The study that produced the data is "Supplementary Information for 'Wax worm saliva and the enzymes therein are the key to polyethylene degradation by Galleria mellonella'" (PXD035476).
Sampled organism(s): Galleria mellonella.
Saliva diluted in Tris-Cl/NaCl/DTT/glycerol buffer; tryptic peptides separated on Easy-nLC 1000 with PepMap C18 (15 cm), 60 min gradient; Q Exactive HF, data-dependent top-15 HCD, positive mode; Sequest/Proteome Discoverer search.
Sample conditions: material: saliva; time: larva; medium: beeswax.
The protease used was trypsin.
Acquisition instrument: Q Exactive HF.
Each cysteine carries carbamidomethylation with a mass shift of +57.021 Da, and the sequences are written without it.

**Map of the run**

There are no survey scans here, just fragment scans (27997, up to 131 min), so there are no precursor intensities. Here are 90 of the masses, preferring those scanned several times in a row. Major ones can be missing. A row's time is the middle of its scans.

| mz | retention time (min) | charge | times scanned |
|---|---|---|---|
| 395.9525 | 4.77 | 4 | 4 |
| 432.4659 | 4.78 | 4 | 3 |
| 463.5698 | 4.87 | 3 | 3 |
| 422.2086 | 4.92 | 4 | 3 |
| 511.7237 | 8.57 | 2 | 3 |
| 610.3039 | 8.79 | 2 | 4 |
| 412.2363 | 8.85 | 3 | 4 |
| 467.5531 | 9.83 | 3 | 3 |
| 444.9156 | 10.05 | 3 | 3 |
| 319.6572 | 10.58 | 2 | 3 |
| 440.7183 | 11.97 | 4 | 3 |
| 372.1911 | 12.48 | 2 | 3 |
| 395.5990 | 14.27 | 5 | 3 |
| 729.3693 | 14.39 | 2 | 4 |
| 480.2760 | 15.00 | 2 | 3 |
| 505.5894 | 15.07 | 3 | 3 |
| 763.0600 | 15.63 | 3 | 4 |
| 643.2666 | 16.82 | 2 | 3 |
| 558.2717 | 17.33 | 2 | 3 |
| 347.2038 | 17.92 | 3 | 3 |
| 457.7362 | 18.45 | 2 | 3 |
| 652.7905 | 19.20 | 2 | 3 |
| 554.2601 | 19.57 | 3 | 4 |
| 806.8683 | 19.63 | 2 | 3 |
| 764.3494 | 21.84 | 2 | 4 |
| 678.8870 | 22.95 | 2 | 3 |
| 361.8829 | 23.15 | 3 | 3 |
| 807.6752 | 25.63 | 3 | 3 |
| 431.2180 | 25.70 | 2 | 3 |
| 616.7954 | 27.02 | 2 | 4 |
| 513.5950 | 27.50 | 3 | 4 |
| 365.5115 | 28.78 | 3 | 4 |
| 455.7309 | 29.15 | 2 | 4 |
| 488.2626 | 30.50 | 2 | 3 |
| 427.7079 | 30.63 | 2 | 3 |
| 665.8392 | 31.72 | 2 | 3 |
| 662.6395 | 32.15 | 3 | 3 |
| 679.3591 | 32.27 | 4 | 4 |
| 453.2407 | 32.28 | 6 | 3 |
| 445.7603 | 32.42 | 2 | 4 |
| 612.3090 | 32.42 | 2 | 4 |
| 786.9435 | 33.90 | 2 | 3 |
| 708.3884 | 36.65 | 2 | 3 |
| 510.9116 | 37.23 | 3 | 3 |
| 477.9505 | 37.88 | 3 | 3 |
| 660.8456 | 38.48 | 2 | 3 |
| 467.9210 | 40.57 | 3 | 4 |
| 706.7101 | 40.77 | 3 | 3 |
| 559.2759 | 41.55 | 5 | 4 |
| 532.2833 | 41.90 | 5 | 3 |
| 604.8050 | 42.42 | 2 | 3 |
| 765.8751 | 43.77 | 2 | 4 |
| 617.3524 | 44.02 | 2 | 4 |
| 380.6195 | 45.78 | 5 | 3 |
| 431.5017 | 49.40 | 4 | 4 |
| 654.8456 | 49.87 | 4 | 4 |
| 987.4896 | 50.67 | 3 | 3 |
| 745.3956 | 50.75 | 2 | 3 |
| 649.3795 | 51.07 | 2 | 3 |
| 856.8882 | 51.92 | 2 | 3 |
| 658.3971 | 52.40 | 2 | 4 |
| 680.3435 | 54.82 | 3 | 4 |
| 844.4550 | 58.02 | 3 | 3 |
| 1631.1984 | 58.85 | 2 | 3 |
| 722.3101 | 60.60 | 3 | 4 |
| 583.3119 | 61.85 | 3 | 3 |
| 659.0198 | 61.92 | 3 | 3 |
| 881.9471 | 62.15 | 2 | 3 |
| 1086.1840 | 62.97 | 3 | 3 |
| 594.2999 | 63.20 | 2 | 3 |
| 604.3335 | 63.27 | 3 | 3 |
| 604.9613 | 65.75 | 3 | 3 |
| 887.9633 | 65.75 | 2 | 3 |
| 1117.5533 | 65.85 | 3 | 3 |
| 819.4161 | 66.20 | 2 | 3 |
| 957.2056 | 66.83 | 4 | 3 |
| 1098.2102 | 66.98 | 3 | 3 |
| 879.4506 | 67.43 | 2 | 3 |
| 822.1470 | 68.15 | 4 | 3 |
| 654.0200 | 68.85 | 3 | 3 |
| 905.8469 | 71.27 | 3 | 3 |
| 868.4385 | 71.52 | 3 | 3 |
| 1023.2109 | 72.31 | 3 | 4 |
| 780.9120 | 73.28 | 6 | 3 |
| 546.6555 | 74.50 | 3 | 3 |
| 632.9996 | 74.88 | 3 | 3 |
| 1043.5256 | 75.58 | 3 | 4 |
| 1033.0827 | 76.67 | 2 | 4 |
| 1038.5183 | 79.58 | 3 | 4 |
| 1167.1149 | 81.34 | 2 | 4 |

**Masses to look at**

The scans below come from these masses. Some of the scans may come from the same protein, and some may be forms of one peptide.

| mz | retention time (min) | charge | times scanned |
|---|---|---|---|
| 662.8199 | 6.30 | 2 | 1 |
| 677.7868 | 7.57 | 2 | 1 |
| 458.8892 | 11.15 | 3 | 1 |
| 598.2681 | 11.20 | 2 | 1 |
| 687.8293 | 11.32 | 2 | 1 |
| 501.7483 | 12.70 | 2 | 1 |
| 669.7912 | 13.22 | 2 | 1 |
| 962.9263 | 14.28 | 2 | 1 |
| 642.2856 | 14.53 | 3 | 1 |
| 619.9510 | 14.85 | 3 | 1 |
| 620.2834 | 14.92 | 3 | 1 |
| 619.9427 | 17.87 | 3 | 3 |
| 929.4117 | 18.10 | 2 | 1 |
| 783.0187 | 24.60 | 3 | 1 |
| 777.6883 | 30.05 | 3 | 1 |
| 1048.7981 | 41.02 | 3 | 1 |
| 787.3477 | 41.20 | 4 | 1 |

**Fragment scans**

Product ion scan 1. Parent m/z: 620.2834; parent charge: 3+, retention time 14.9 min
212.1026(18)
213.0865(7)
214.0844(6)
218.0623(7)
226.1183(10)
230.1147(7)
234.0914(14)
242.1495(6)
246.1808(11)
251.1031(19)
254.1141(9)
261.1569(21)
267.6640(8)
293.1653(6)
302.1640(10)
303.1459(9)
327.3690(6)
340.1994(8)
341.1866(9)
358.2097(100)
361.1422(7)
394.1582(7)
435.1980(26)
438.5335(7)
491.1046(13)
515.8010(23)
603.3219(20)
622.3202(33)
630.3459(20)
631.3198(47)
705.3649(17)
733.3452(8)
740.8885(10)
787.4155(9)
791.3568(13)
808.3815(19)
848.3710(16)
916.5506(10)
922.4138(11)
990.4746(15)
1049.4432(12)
Likeliest peptide: DYRPVCGSNGETYPNK picked at isotope +2 (0.99)
Peak identities:
- 261.1569: y2
- 358.2097: y3
- 622.3202: y5
- 808.3815: y7
- 922.4138: y8
- 435.1980: b3
- 631.3198: b5
- 791.3568: b6
- 848.3710: b7
- 1049.4432: b9
- 340.1994: y3-H2O
- 341.1866: y3-NH3
- 303.1459: y5-NH3++
- 733.3452: y6-H2O
- 251.1031: a2
- 603.3219: a5
- 212.1026: int PN
- 394.1582: int ETY

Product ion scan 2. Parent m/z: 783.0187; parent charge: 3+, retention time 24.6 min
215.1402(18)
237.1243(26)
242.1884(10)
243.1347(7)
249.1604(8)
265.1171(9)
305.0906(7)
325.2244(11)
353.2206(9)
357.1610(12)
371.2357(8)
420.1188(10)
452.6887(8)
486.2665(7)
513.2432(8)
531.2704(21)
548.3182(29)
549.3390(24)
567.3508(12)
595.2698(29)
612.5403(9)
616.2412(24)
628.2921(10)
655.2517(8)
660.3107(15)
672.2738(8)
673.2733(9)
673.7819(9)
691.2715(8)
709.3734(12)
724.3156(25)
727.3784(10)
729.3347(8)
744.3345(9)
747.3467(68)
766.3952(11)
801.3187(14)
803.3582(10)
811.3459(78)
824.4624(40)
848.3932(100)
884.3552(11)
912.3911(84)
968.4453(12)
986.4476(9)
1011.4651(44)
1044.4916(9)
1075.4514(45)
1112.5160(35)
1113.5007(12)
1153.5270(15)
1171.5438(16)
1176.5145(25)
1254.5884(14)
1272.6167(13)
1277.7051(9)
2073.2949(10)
Likeliest peptide: ELKPVCGSDGQTYTSECIM[Oxidation]R (0.99)
Peak identities:
- 595.2698: y4
- 724.3156: y5
- 811.3459: y6
- 912.3911: y7
- 1075.4514: y8
- 1176.5145: y9
- 243.1347: b2
- 371.2357: b3
- 567.3508: b5
- 727.3784: b6
- 986.4476: b9
- 1171.5438: b11
- 531.2704: y4-CH4SO
- 660.3107: y5-CH4SO
- 747.3467: y6-CH4SO
- 848.3932: y7-CH4SO
- 1011.4651: y8-CH4SO
- 353.2206: b3-H2O
- 549.3390: b5-H2O
- 709.3734: b6-H2O
- 766.3952: b7-H2O
- 968.4453: b9-H2O
- 513.2432: b10-H2O++
- 1153.5270: b11-H2O
- 1254.5884: b12-H2O
- 628.2921: b12-NH3++
- 803.3582: b15-H2O++
- 215.1402: a2
- 237.1243: int TY-CO
- 242.1884: int LK
- 265.1171: int TY
- 305.0906: int CGS
- 325.2244: int KPV
- 357.1610: int PVC
- 420.1188: int CGSD
- 616.2412: int PVCGSD

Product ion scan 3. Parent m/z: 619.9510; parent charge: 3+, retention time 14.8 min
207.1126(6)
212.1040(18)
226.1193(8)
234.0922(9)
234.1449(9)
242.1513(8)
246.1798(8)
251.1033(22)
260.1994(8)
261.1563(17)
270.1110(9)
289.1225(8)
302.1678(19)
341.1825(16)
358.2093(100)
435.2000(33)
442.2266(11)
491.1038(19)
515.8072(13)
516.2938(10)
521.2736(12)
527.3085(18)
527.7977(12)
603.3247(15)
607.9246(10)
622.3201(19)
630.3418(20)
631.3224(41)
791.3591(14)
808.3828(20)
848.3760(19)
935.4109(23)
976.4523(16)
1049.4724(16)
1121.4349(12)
Likeliest peptide: DYRPVCGSNGETYPNK picked at isotope +1 (0.98)
Peak identities:
- 261.1563: y2
- 358.2093: y3
- 521.2736: y4
- 622.3201: y5
- 808.3828: y7
- 435.2000: b3
- 631.3224: b5
- 791.3591: b6
- 848.3760: b7
- 935.4109: b8
- 341.1825: y3-NH3
- 251.1033: a2
- 603.3247: a5
- 212.1040: int PN
- 516.2938: int YRPV

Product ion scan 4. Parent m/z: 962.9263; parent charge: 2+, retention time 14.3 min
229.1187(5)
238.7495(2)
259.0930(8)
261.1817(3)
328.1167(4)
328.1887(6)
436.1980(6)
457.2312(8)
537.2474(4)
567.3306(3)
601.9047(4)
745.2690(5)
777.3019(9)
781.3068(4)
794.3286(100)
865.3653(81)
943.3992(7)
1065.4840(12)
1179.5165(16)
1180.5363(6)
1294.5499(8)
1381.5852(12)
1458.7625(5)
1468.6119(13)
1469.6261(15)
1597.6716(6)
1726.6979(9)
Likeliest peptide: VVEESSDNTVAPCTCTR (0.99)
Peak identities:
- 436.1980: y3
- 537.2474: y4
- 794.3286: y6
- 865.3653: y7
- 1065.4840: y9
- 1179.5165: y10
- 1294.5499: y11
- 1381.5852: y12
- 1468.6119: y13
- 1597.6716: y14
- 1726.6979: y15
- 328.1887: b3
- 457.2312: b4
- 777.3019: y6-NH3
- 943.3992: b9-H2O
- 229.1187: int VE
- 259.0930: int EE
- 1469.6261: y13 iso1

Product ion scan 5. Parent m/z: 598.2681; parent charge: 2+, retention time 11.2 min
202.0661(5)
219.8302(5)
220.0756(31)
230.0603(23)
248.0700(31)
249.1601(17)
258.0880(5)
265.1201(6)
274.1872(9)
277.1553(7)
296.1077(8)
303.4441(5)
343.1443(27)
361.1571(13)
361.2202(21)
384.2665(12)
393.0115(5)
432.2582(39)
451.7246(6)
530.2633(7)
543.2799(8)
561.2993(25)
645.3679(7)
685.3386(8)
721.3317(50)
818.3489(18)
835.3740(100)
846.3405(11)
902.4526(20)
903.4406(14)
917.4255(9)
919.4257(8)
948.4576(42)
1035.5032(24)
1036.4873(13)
Likeliest peptide: CSLNCEASVR (0.99)
Peak identities:
- 274.1872: y2
- 361.2202: y3
- 432.2582: y4
- 561.2993: y5
- 721.3317: y6
- 835.3740: y7
- 948.4576: y8
- 1035.5032: y9
- 248.0700: b2
- 361.1571: b3
- 818.3489: y7-NH3
- 230.0603: b2-H2O
- 343.1443: b3-H2O
- 220.0756: a2

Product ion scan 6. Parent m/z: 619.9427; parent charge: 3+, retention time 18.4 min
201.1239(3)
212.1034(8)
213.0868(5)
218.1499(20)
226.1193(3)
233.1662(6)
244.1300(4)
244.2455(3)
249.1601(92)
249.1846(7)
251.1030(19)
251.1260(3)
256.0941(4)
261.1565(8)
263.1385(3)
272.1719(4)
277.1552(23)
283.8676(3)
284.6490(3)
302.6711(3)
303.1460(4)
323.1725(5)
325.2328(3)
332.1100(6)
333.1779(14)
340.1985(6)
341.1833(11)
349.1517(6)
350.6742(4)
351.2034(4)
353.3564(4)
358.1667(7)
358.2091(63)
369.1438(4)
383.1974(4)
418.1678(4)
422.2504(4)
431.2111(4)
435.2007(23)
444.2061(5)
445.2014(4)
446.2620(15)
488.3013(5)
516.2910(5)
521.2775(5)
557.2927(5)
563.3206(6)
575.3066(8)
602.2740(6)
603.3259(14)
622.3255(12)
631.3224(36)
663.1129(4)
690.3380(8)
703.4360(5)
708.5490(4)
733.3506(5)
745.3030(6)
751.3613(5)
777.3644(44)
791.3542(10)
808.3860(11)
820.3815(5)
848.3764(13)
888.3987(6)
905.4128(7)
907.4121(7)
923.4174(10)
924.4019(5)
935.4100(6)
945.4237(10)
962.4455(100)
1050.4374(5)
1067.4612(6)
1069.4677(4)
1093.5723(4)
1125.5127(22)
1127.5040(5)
Likeliest peptide: DYRPVCGSN[Deamidated]GETYPNK (0.99)
Peak identities:
- 261.1565: y2
- 358.2091: y3
- 521.2775: y4
- 622.3255: y5
- 751.3613: y6
- 808.3860: y7
- 923.4174: y8
- 1067.4612: y10
- 435.2007: b3
- 631.3224: b5
- 791.3542: b6
- 848.3764: b7
- 935.4100: b8
- 1050.4374: b9
- 244.1300: y2-NH3
- 340.1985: y3-H2O
- 341.1833: y3-NH3
- 733.3506: y6-H2O
- 905.4128: y8-H2O
- 251.1030: a2
- 603.3259: a5
- 820.3815: a7
- 907.4121: a8

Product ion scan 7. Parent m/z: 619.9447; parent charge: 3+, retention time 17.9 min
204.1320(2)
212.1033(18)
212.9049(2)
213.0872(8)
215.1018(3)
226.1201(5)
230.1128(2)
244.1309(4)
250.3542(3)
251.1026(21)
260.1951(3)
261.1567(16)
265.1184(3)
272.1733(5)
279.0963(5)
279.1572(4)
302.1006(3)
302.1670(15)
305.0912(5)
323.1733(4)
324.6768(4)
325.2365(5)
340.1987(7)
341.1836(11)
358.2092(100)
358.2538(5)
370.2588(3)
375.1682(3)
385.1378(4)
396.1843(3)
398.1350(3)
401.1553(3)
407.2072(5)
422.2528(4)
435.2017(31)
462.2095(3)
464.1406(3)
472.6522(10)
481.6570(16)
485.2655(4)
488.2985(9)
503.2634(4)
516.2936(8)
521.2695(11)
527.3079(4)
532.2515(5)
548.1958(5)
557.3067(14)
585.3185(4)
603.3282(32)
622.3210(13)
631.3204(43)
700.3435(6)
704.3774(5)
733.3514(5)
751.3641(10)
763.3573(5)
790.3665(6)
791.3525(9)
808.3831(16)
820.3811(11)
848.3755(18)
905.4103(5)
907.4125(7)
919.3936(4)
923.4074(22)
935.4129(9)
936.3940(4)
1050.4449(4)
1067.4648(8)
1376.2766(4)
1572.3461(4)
Same precursor as scan 6. The peaks in common include scan 6's y2, y3, y4, y5, y6, y7, y8 and y10.
Likeliest peptide: DYRPVCGSN[Deamidated]GETYPNK (0.99)
Peak identities:
- 261.1567: y2
- 358.2092: y3
- 521.2695: y4
- 622.3210: y5
- 751.3641: y6
- 808.3831: y7
- 923.4074: y8
- 462.2095: y8++
- 1067.4648: y10
- 790.3665: y14++
- 279.0963: b2
- 435.2017: b3
- 532.2515: b4
- 631.3204: b5
- 791.3525: b6
- 396.1843: b6++
- 848.3755: b7
- 935.4129: b8
- 1050.4449: b9
- 244.1309: y2-NH3
- 340.1987: y3-H2O
- 341.1836: y3-NH3
- 503.2634: y4-H2O
- 733.3514: y6-H2O
- 905.4103: y8-H2O
- 251.1026: a2
- 407.2072: a3
- 603.3282: a5
- 763.3573: a6
- 820.3811: a7
- 907.4125: a8
- 212.1033: int PN
- 265.1184: int TY
- 302.1006: int N[Deamidated]GE
- 305.0912: int CGS
- 375.1682: int YPN
- 516.2936: int YRPV

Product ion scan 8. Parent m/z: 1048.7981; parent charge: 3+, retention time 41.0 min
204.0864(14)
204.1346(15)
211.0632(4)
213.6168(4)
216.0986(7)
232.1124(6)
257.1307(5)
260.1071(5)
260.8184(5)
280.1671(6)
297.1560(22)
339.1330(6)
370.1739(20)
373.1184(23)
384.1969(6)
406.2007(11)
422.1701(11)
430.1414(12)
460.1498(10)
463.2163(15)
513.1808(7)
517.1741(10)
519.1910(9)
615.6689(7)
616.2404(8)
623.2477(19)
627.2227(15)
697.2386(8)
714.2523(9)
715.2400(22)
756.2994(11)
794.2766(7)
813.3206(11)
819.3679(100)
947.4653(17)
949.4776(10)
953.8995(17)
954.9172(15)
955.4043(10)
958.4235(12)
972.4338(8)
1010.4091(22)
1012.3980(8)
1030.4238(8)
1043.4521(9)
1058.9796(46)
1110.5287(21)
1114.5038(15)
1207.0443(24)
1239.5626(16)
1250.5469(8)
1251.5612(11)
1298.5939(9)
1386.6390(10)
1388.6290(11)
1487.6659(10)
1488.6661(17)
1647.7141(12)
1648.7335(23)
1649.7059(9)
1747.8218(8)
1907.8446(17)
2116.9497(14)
Likeliest peptide: QSGPCDSPAQPICVCTFEYKPVCGSDGK (0.99)
Peak identities:
- 204.1346: y2
- 463.2163: y5
- 232.1124: y5++
- 623.2477: y6
- 819.3679: y8
- 947.4653: y9
- 1110.5287: y10
- 1239.5626: y11
- 1386.6390: y12
- 1647.7141: y14
- 953.8995: y16++
- 2116.9497: y18
- 1058.9796: y18++
- 1207.0443: y21++
- 216.0986: b2
- 370.1739: b4
- 1114.5038: y19-NH3++
- 513.1808: b5-NH3
- 627.2227: b6-H2O
- 714.2523: b7-H2O
- 715.2400: b7-NH3
- 1010.4091: b10-H2O
- 260.1071: int CV
- 297.1560: int PAQ
- 373.1184: int PCD
- 430.1414: int GPCD
- 460.1498: int PCDS
- 616.2404: int PVCGSD

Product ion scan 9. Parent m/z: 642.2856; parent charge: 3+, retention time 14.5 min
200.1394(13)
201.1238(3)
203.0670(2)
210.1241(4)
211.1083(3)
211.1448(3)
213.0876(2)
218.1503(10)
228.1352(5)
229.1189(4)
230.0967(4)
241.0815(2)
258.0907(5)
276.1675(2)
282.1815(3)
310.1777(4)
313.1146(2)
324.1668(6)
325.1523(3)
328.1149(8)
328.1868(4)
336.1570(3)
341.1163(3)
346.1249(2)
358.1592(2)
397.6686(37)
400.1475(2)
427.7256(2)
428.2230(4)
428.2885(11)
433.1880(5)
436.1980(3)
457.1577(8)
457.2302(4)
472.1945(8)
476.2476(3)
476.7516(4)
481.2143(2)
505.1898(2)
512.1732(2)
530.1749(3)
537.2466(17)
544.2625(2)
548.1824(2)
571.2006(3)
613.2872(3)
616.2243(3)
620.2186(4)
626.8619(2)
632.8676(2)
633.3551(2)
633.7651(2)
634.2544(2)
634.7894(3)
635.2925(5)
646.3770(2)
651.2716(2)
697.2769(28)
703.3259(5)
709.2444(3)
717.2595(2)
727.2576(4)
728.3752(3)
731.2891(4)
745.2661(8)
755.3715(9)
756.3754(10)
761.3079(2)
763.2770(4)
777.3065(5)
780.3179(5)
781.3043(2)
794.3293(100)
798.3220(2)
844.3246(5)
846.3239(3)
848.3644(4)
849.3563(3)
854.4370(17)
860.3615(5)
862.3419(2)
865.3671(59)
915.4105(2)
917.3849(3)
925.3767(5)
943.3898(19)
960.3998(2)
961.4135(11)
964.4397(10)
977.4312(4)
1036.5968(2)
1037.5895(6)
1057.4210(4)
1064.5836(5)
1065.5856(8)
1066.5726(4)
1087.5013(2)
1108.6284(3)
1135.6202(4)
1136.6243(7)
Same neutral mass as scan 4, in a different charge state and at about the same time. Recurring here: that scan's b3, b4, y3, y4, y6 and y7.
Likeliest peptide: VVEESSDNTVAPCTCTR (0.99)
Peak identities:
- 276.1675: y2
- 436.1980: y3
- 537.2466: y4
- 697.2769: y5
- 794.3293: y6
- 397.6686: y6++
- 865.3671: y7
- 433.1880: y7++
- 964.4397: y8
- 328.1868: b3
- 457.2302: b4
- 544.2625: b5
- 860.3615: b8
- 961.4135: b9
- 777.3065: y6-NH3
- 310.1777: b3-H2O
- 613.2872: b6-H2O
- 201.1238: int TV
- 203.0670: int SD
- 211.1083: int VE-H2O
- 229.1189: int VE
- 230.0967: int PC-CO
- 258.0907: int PC
- 328.1149: int EES-H2O
- 346.1249: int EES
- 358.1592: int VEE
- 620.2186: int PCTCT
Probably co-isolated: SPAVRDEVPLAK (2+), giving y2 218.1503, y4 428.2885, b7 755.3715, b8 854.4370, b11 1135.6202

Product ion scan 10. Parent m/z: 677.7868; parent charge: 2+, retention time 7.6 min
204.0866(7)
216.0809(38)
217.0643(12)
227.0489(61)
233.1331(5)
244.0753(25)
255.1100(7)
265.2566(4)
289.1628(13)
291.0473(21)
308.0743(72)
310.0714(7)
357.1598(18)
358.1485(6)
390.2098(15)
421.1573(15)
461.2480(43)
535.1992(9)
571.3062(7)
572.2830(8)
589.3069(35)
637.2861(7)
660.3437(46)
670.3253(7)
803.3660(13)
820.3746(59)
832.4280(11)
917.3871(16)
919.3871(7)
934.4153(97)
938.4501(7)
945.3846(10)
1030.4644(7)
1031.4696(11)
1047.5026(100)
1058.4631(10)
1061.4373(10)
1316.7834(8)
Likeliest peptide: CM[Oxidation]LNCAQATNR (0.99)
Peak identities:
- 289.1628: y2
- 390.2098: y3
- 461.2480: y4
- 589.3069: y5
- 660.3437: y6
- 820.3746: y7
- 934.4153: y8
- 1047.5026: y9
- 308.0743: b2
- 421.1573: b3
- 535.1992: b4
- 572.2830: y5-NH3
- 917.3871: y8-NH3
- 244.0753: b2-CH4SO
- 357.1598: b3-CH4SO

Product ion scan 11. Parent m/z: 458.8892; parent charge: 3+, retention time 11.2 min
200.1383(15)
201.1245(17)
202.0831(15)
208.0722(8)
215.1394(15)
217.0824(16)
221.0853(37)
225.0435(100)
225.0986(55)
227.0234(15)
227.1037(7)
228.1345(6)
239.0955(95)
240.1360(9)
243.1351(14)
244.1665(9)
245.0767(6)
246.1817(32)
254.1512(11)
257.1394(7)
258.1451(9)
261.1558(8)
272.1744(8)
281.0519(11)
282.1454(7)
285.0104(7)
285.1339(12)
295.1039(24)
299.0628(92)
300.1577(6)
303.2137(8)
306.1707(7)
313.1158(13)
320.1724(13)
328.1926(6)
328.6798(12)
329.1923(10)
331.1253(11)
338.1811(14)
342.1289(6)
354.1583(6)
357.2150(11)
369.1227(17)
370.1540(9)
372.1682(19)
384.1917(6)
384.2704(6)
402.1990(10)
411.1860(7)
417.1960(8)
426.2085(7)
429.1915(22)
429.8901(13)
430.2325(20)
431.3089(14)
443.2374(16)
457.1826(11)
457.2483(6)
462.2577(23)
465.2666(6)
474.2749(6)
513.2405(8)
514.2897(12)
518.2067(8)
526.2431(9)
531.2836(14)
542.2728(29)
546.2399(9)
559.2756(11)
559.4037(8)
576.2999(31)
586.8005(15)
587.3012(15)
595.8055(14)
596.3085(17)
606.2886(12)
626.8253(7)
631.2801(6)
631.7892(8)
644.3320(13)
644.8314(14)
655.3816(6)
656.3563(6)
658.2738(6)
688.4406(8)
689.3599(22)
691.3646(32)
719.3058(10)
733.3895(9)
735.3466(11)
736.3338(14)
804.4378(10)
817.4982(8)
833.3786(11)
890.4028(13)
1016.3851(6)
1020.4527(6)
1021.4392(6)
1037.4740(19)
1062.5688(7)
Likeliest peptide: ISHFGPCNSEVK (0.99)
Peak identities:
- 246.1817: y2
- 462.2577: y4
- 576.2999: y5
- 736.3338: y6
- 833.3786: y7
- 417.1960: y7++
- 890.4028: y8
- 1037.4740: y9
- 631.2801: y11++
- 201.1245: b2
- 338.1811: b3
- 542.2728: b5
- 320.1724: b6++
- 357.2150: y3-H2O
- 559.2756: y5-NH3
- 719.3058: y6-NH3
- 1020.4527: y9-NH3

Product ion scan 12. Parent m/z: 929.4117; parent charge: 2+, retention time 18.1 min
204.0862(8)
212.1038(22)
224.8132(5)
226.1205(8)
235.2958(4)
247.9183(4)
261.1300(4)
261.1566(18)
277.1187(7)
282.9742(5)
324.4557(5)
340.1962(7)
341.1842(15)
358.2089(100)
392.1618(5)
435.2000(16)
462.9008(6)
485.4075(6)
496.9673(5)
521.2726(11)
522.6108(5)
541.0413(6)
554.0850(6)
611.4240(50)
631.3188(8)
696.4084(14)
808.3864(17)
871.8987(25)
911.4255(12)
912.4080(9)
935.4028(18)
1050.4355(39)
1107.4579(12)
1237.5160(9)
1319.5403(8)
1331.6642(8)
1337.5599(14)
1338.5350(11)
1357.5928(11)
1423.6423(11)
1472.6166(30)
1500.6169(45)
Same neutral mass as scan 6, in a different charge state and at about the same time. Shared peaks include scan 6's b3, b5, b8, b9, y2, y3, y4 and y7.
Likeliest peptide: DYRPVCGSN[Deamidated]GETYPNK (0.99)
Peak identities:
- 261.1566: y2
- 358.2089: y3
- 521.2726: y4
- 808.3864: y7
- 871.8987: y15++
- 435.2000: b3
- 631.3188: b5
- 935.4028: b8
- 1050.4355: b9
- 1107.4579: b10
- 1337.5599: b12
- 1500.6169: b13
- 340.1962: y3-H2O
- 341.1842: y3-NH3
- 1319.5403: b12-H2O
- 1472.6166: a13
- 212.1038: int PN

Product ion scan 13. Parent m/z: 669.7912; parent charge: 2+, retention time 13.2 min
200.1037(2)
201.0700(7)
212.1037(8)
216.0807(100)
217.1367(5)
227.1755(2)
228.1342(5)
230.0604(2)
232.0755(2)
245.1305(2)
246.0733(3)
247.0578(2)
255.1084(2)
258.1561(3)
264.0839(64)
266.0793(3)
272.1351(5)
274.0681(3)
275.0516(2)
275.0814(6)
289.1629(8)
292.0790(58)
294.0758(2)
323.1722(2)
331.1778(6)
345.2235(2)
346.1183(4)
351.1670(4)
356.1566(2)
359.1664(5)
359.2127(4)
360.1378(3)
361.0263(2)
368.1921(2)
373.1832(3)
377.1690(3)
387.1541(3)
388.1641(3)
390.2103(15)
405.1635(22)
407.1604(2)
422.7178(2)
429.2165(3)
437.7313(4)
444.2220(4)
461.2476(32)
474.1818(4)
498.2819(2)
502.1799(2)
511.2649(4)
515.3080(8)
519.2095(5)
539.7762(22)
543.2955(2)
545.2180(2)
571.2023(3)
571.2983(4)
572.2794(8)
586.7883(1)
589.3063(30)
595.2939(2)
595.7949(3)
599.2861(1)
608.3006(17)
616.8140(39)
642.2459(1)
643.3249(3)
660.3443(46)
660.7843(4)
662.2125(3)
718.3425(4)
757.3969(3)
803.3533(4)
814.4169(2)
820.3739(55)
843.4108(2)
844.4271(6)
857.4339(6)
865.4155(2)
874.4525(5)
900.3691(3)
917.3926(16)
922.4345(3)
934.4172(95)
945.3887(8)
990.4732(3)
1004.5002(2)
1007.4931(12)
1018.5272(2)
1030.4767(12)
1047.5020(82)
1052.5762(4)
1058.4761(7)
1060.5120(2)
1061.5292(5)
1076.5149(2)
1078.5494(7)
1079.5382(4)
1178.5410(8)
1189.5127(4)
Relative to scan 10, the neutral mass is about 15.99 Da lighter. The peaks in common include scan 10's y2, y3, y4, y5, y6, y7, y8 and y9. Moved by the same mass: that scan's b2 to 292.0790, b3 to 405.1635, b4 to 519.2095.
Likeliest peptide: CMLNCAQATNR (0.99)
Peak identities:
- 289.1629: y2
- 390.2103: y3
- 461.2476: y4
- 589.3063: y5
- 660.3443: y6
- 820.3739: y7
- 934.4172: y8
- 1047.5020: y9
- 1178.5410: y10
- 292.0790: b2
- 405.1635: b3
- 519.2095: b4
- 272.1351: y2-NH3
- 373.1832: y3-NH3
- 444.2220: y4-NH3
- 571.2983: y5-H2O
- 572.2794: y5-NH3
- 803.3533: y7-NH3
- 917.3926: y8-NH3
- 1030.4767: y9-NH3
- 274.0681: b2-H2O
- 387.1541: b3-H2O
- 502.1799: b4-NH3
- 662.2125: b5-NH3
- 264.0839: a2
- 377.1690: a3
- 660.7843: prec-H2O++
- 200.1037: int AQ
- 217.1367: int ML-CO
- 228.1342: int LN
- 232.0755: int CA
- 245.1305: int ML
- 275.0814: int NC
- 346.1183: int NCA
- 388.1641: int LNC

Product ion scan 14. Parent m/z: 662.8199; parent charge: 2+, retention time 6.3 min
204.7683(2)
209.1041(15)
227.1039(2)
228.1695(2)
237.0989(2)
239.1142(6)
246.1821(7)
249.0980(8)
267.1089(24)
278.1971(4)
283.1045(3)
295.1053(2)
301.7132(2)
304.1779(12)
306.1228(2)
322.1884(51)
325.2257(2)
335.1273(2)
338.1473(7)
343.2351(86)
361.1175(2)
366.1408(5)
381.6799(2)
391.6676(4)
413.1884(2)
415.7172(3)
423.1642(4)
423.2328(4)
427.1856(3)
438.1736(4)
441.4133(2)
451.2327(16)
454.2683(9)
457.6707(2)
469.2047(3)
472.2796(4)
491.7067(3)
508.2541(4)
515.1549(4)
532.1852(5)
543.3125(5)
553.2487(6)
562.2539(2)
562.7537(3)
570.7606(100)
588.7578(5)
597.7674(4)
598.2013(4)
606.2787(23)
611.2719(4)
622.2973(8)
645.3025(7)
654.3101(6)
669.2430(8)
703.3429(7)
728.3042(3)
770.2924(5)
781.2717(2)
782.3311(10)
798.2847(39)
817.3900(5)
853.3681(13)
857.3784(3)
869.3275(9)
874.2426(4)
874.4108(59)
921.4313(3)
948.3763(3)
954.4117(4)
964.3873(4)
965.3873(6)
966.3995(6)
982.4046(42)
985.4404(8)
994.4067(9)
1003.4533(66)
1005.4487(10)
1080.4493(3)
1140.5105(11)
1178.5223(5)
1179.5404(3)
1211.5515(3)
Likeliest peptide: LAHEGNCAEPVK (0.99)
Peak identities:
- 246.1821: y2
- 343.2351: y3
- 472.2796: y4
- 543.3125: y5
- 703.3429: y6
- 817.3900: y7
- 874.4108: y8
- 1003.4533: y9
- 1140.5105: y10
- 570.7606: y10++
- 1211.5515: y11
- 606.2787: y11++
- 322.1884: b3
- 451.2327: b4
- 508.2541: b5
- 622.2973: b6
- 782.3311: b7
- 391.6676: b7++
- 853.3681: b8
- 427.1856: b8++
- 982.4046: b9
- 491.7067: b9++
- 1178.5223: b11
- 228.1695: y2-H2O
- 325.2257: y3-H2O
- 454.2683: y4-H2O
- 857.3784: y8-NH3
- 985.4404: y9-H2O
- 597.7674: y11-NH3++
- 304.1779: b3-H2O
- 964.3873: b9-H2O
- 965.3873: b9-NH3
- 954.4117: a9
- 654.3101: prec-NH3++
- 209.1041: int AH
- 227.1039: int EP
- 239.1142: int HE-CO
- 249.0980: int HE-H2O
- 267.1089: int HE
- 338.1473: int AHE
- 361.1175: int CAE
- 438.1736: int HEGN

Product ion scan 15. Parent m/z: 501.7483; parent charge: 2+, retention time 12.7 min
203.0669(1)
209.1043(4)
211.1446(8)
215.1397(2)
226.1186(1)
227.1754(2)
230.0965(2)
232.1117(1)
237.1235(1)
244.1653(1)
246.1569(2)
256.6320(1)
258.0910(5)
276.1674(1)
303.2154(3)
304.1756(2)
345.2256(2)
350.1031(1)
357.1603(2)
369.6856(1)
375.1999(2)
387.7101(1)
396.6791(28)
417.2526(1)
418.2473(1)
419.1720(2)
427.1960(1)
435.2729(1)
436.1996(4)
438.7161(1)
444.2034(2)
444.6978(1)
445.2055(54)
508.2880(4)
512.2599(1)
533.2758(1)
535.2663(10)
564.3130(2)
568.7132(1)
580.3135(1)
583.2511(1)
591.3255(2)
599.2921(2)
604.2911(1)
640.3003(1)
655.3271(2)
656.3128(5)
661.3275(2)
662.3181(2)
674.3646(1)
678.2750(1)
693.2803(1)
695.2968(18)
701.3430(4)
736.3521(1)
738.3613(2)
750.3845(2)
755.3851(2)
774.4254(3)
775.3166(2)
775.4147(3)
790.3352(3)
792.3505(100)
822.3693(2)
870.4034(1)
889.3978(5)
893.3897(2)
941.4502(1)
Likeliest peptide: LPPCVCTR (0.99)
Peak identities:
- 276.1674: y2
- 436.1996: y3
- 535.2663: y4
- 695.2968: y5
- 792.3505: y6
- 396.6791: y6++
- 889.3978: y7
- 445.2055: y7++
- 211.1446: b2
- 419.1720: y3-NH3
- 678.2750: y5-NH3
- 775.3166: y6-NH3
- 230.0965: int PC-CO
- 258.0910: int PC
- 357.1603: int PCV

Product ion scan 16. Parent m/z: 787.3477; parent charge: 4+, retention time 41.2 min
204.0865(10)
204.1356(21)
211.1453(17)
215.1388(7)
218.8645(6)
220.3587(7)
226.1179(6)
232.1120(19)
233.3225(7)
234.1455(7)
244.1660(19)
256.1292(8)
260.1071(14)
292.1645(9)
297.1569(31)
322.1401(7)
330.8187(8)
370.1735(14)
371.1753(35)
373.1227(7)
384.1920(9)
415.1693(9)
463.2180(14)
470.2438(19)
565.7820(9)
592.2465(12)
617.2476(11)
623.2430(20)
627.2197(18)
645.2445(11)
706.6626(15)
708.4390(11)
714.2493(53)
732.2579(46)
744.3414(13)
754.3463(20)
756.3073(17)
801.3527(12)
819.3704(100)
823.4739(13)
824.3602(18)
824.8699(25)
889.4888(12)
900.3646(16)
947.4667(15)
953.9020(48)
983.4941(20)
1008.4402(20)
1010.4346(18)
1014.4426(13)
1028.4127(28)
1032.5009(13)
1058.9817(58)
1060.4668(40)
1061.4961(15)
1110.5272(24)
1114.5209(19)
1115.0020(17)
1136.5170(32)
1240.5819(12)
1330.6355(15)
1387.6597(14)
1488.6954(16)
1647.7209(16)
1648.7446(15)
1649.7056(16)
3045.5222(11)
Likeliest peptide: QSGPCDSPAQPICVCTFEYKPVCGSDGK picked at isotope +2 (0.99)
Peak identities:
- 204.1356: y2
- 463.2180: y5
- 232.1120: y5++
- 623.2430: y6
- 819.3704: y8
- 947.4667: y9
- 1110.5272: y10
- 744.3414: y13++
- 1647.7209: y14
- 824.3602: y14++
- 953.9020: y16++
- 1010.4346: y17++
- 1058.9817: y18++
- 370.1735: b4
- 732.2579: b7
- 900.3646: b9
- 1028.4127: b10
- 801.3527: y8-H2O
- 627.2197: b6-H2O
- 714.2493: b7-H2O
- 211.1453: int PI
- 226.1179: int QP
- 256.1292: int SPA
- 260.1071: int CV
- 292.1645: int YK
- 297.1569: int PAQ
- 371.1753: int PIC
- 384.1920: int SPAQ
- 470.2438: int PICV

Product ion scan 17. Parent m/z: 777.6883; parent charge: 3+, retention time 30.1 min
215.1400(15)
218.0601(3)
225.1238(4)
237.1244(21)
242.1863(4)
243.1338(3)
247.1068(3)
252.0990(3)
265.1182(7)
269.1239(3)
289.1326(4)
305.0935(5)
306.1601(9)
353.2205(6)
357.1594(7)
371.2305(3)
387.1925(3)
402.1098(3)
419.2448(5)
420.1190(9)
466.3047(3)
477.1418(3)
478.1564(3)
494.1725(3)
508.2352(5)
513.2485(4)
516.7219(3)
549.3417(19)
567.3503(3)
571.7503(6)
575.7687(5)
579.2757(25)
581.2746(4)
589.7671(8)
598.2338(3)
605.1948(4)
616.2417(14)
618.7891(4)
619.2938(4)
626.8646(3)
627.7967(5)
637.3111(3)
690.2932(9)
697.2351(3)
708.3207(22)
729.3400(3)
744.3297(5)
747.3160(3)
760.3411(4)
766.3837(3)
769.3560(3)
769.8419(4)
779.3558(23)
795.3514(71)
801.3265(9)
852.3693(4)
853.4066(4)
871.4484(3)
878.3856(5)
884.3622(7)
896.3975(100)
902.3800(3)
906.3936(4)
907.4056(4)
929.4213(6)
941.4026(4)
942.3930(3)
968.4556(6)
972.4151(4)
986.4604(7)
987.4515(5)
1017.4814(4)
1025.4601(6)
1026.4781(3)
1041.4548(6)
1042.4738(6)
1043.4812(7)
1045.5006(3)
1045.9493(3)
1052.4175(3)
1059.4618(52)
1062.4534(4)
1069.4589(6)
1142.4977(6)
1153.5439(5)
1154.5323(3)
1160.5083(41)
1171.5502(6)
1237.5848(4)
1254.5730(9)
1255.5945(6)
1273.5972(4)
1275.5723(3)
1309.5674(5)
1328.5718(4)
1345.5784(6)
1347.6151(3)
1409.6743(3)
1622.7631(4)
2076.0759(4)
Compared with scan 2, this peptide measures about 15.99 Da lighter. Recurring here: scan 2's b2, b3, b5, b9 and b11. Shifted by that mass: scan 2's y4 to 579.2757, y5 to 708.3207, y6 to 795.3514, y7 to 896.3975, y8 to 1059.4618.
Likeliest peptide: ELKPVCGSDGQTYTSECIMR (0.99)
Peak identities:
- 306.1601: y2
- 419.2448: y3
- 579.2757: y4
- 708.3207: y5
- 795.3514: y6
- 896.3975: y7
- 1059.4618: y8
- 1160.5083: y9
- 1345.5784: y11
- 243.1338: b2
- 371.2305: b3
- 567.3503: b5
- 986.4604: b9
- 1043.4812: b10
- 1171.5502: b11
- 289.1326: y2-NH3
- 878.3856: y7-H2O
- 1041.4548: y8-H2O
- 1142.4977: y9-H2O
- 571.7503: y9-H2O++
- 1328.5718: y11-NH3
- 225.1238: b2-H2O
- 353.2205: b3-H2O
- 549.3417: b5-H2O
- 766.3837: b7-H2O
- 968.4556: b9-H2O
- 1153.5439: b11-H2O
- 1254.5730: b12-H2O
- 627.7967: b12-H2O++
- 760.3411: b14-NH3++
- 215.1400: a2
- 218.0601: int CG
- 237.1244: int TY-CO
- 242.1863: int LK
- 247.1068: int TY-H2O
- 265.1182: int TY
- 305.0935: int CGS
- 357.1594: int PVC
- 420.1190: int CGSD
- 616.2417: int PVCGSD

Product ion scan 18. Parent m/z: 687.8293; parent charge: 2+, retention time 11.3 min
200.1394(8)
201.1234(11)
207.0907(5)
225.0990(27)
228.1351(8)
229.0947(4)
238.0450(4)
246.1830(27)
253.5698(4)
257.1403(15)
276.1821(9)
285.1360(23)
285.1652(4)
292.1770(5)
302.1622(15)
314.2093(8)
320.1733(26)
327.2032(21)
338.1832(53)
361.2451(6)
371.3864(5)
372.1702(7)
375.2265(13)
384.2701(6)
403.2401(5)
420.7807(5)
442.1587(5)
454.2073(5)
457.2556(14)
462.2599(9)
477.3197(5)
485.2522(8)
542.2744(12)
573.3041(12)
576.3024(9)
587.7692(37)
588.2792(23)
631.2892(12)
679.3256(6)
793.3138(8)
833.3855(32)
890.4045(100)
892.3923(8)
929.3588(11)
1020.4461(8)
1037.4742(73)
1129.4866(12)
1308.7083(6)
Same neutral mass as scan 11, in a different charge state and at about the same time. Recurring here: scan 11's b5, y2, y4, y5, y7, y8, y9 and y11++.
Likeliest peptide: ISHFGPCNSEVK (0.99)
Peak identities:
- 246.1830: y2
- 375.2265: y3
- 462.2599: y4
- 576.3024: y5
- 833.3855: y7
- 890.4045: y8
- 1037.4742: y9
- 587.7692: y10++
- 631.2892: y11++
- 201.1234: b2
- 338.1832: b3
- 485.2522: b4
- 542.2744: b5
- 1129.4866: b10
- 1020.4461: y9-NH3
- 320.1733: b3-H2O
- 457.2556: a4
- 679.3256: prec-NH3++
- 225.0990: int SH
- 257.1403: int HF-CO
- 285.1360: int HF
- 372.1702: int SHF

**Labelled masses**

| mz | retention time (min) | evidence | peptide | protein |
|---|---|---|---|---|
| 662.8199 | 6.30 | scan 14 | LAHEGNCAEPVK | Serine protease inhibitor dipetalogastin-like (A0A6J1WUP5) |
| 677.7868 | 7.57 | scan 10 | CM[Oxidation]LNCAQATNR | Serine protease inhibitor dipetalogastin-like (A0A6J1WUP5) |
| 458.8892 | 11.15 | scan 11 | ISHFGPCNSEVK | Serine protease inhibitor dipetalogastin-like (A0A6J1WUP5) |
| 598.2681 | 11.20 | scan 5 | CSLNCEASVR | Serine protease inhibitor dipetalogastin-like (A0A6J1WUP5) |
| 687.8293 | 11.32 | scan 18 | ISHFGPCNSEVK | Serine protease inhibitor dipetalogastin-like (A0A6J1WUP5) |
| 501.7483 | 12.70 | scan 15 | LPPCVCTR | Serine protease inhibitor dipetalogastin-like (A0A6J1WUP5) |
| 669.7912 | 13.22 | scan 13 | CMLNCAQATNR | Serine protease inhibitor dipetalogastin-like (A0A6J1WUP5) |
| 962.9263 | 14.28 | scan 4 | VVEESSDNTVAPCTCTR | Serine protease inhibitor dipetalogastin-like (A0A6J1WUP5) |
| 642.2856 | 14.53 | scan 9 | VVEESSDNTVAPCTCTR | Serine protease inhibitor dipetalogastin-like (A0A6J1WUP5) |
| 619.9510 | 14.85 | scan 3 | DYRPVCGSNGETYPNK picked at isotope +1 | Serine protease inhibitor dipetalogastin-like (A0A6J1WUP5) |
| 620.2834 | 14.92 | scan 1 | DYRPVCGSNGETYPNK picked at isotope +2 | Serine protease inhibitor dipetalogastin-like (A0A6J1WUP5) |
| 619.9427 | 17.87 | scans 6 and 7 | DYRPVCGSN[Deamidated]GETYPNK | Serine protease inhibitor dipetalogastin-like (A0A6J1WUP5) |
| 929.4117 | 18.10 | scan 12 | DYRPVCGSN[Deamidated]GETYPNK | Serine protease inhibitor dipetalogastin-like (A0A6J1WUP5) |
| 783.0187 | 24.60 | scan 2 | ELKPVCGSDGQTYTSECIM[Oxidation]R | Serine protease inhibitor dipetalogastin-like (A0A6J1WUP5) |
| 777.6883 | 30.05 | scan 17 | ELKPVCGSDGQTYTSECIMR | Serine protease inhibitor dipetalogastin-like (A0A6J1WUP5) |
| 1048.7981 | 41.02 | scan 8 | QSGPCDSPAQPICVCTFEYKPVCGSDGK | Serine protease inhibitor dipetalogastin-like (A0A6J1WUP5) |
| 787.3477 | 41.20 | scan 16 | QSGPCDSPAQPICVCTFEYKPVCGSDGK picked at isotope +2 | Serine protease inhibitor dipetalogastin-like (A0A6J1WUP5) |

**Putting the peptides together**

- Scans 1, 2, 3, 4, 5, 6, 7, 8, 9, 10, 11, 12, 13, 14, 15, 16, 17 and 18: 9 peptides of Serine protease inhibitor dipetalogastin-like (LOC113516003, A0A6J1WUP5). These scans cover residues 19-53, 59-86, 92-113 and 155-203 of its 219 residues.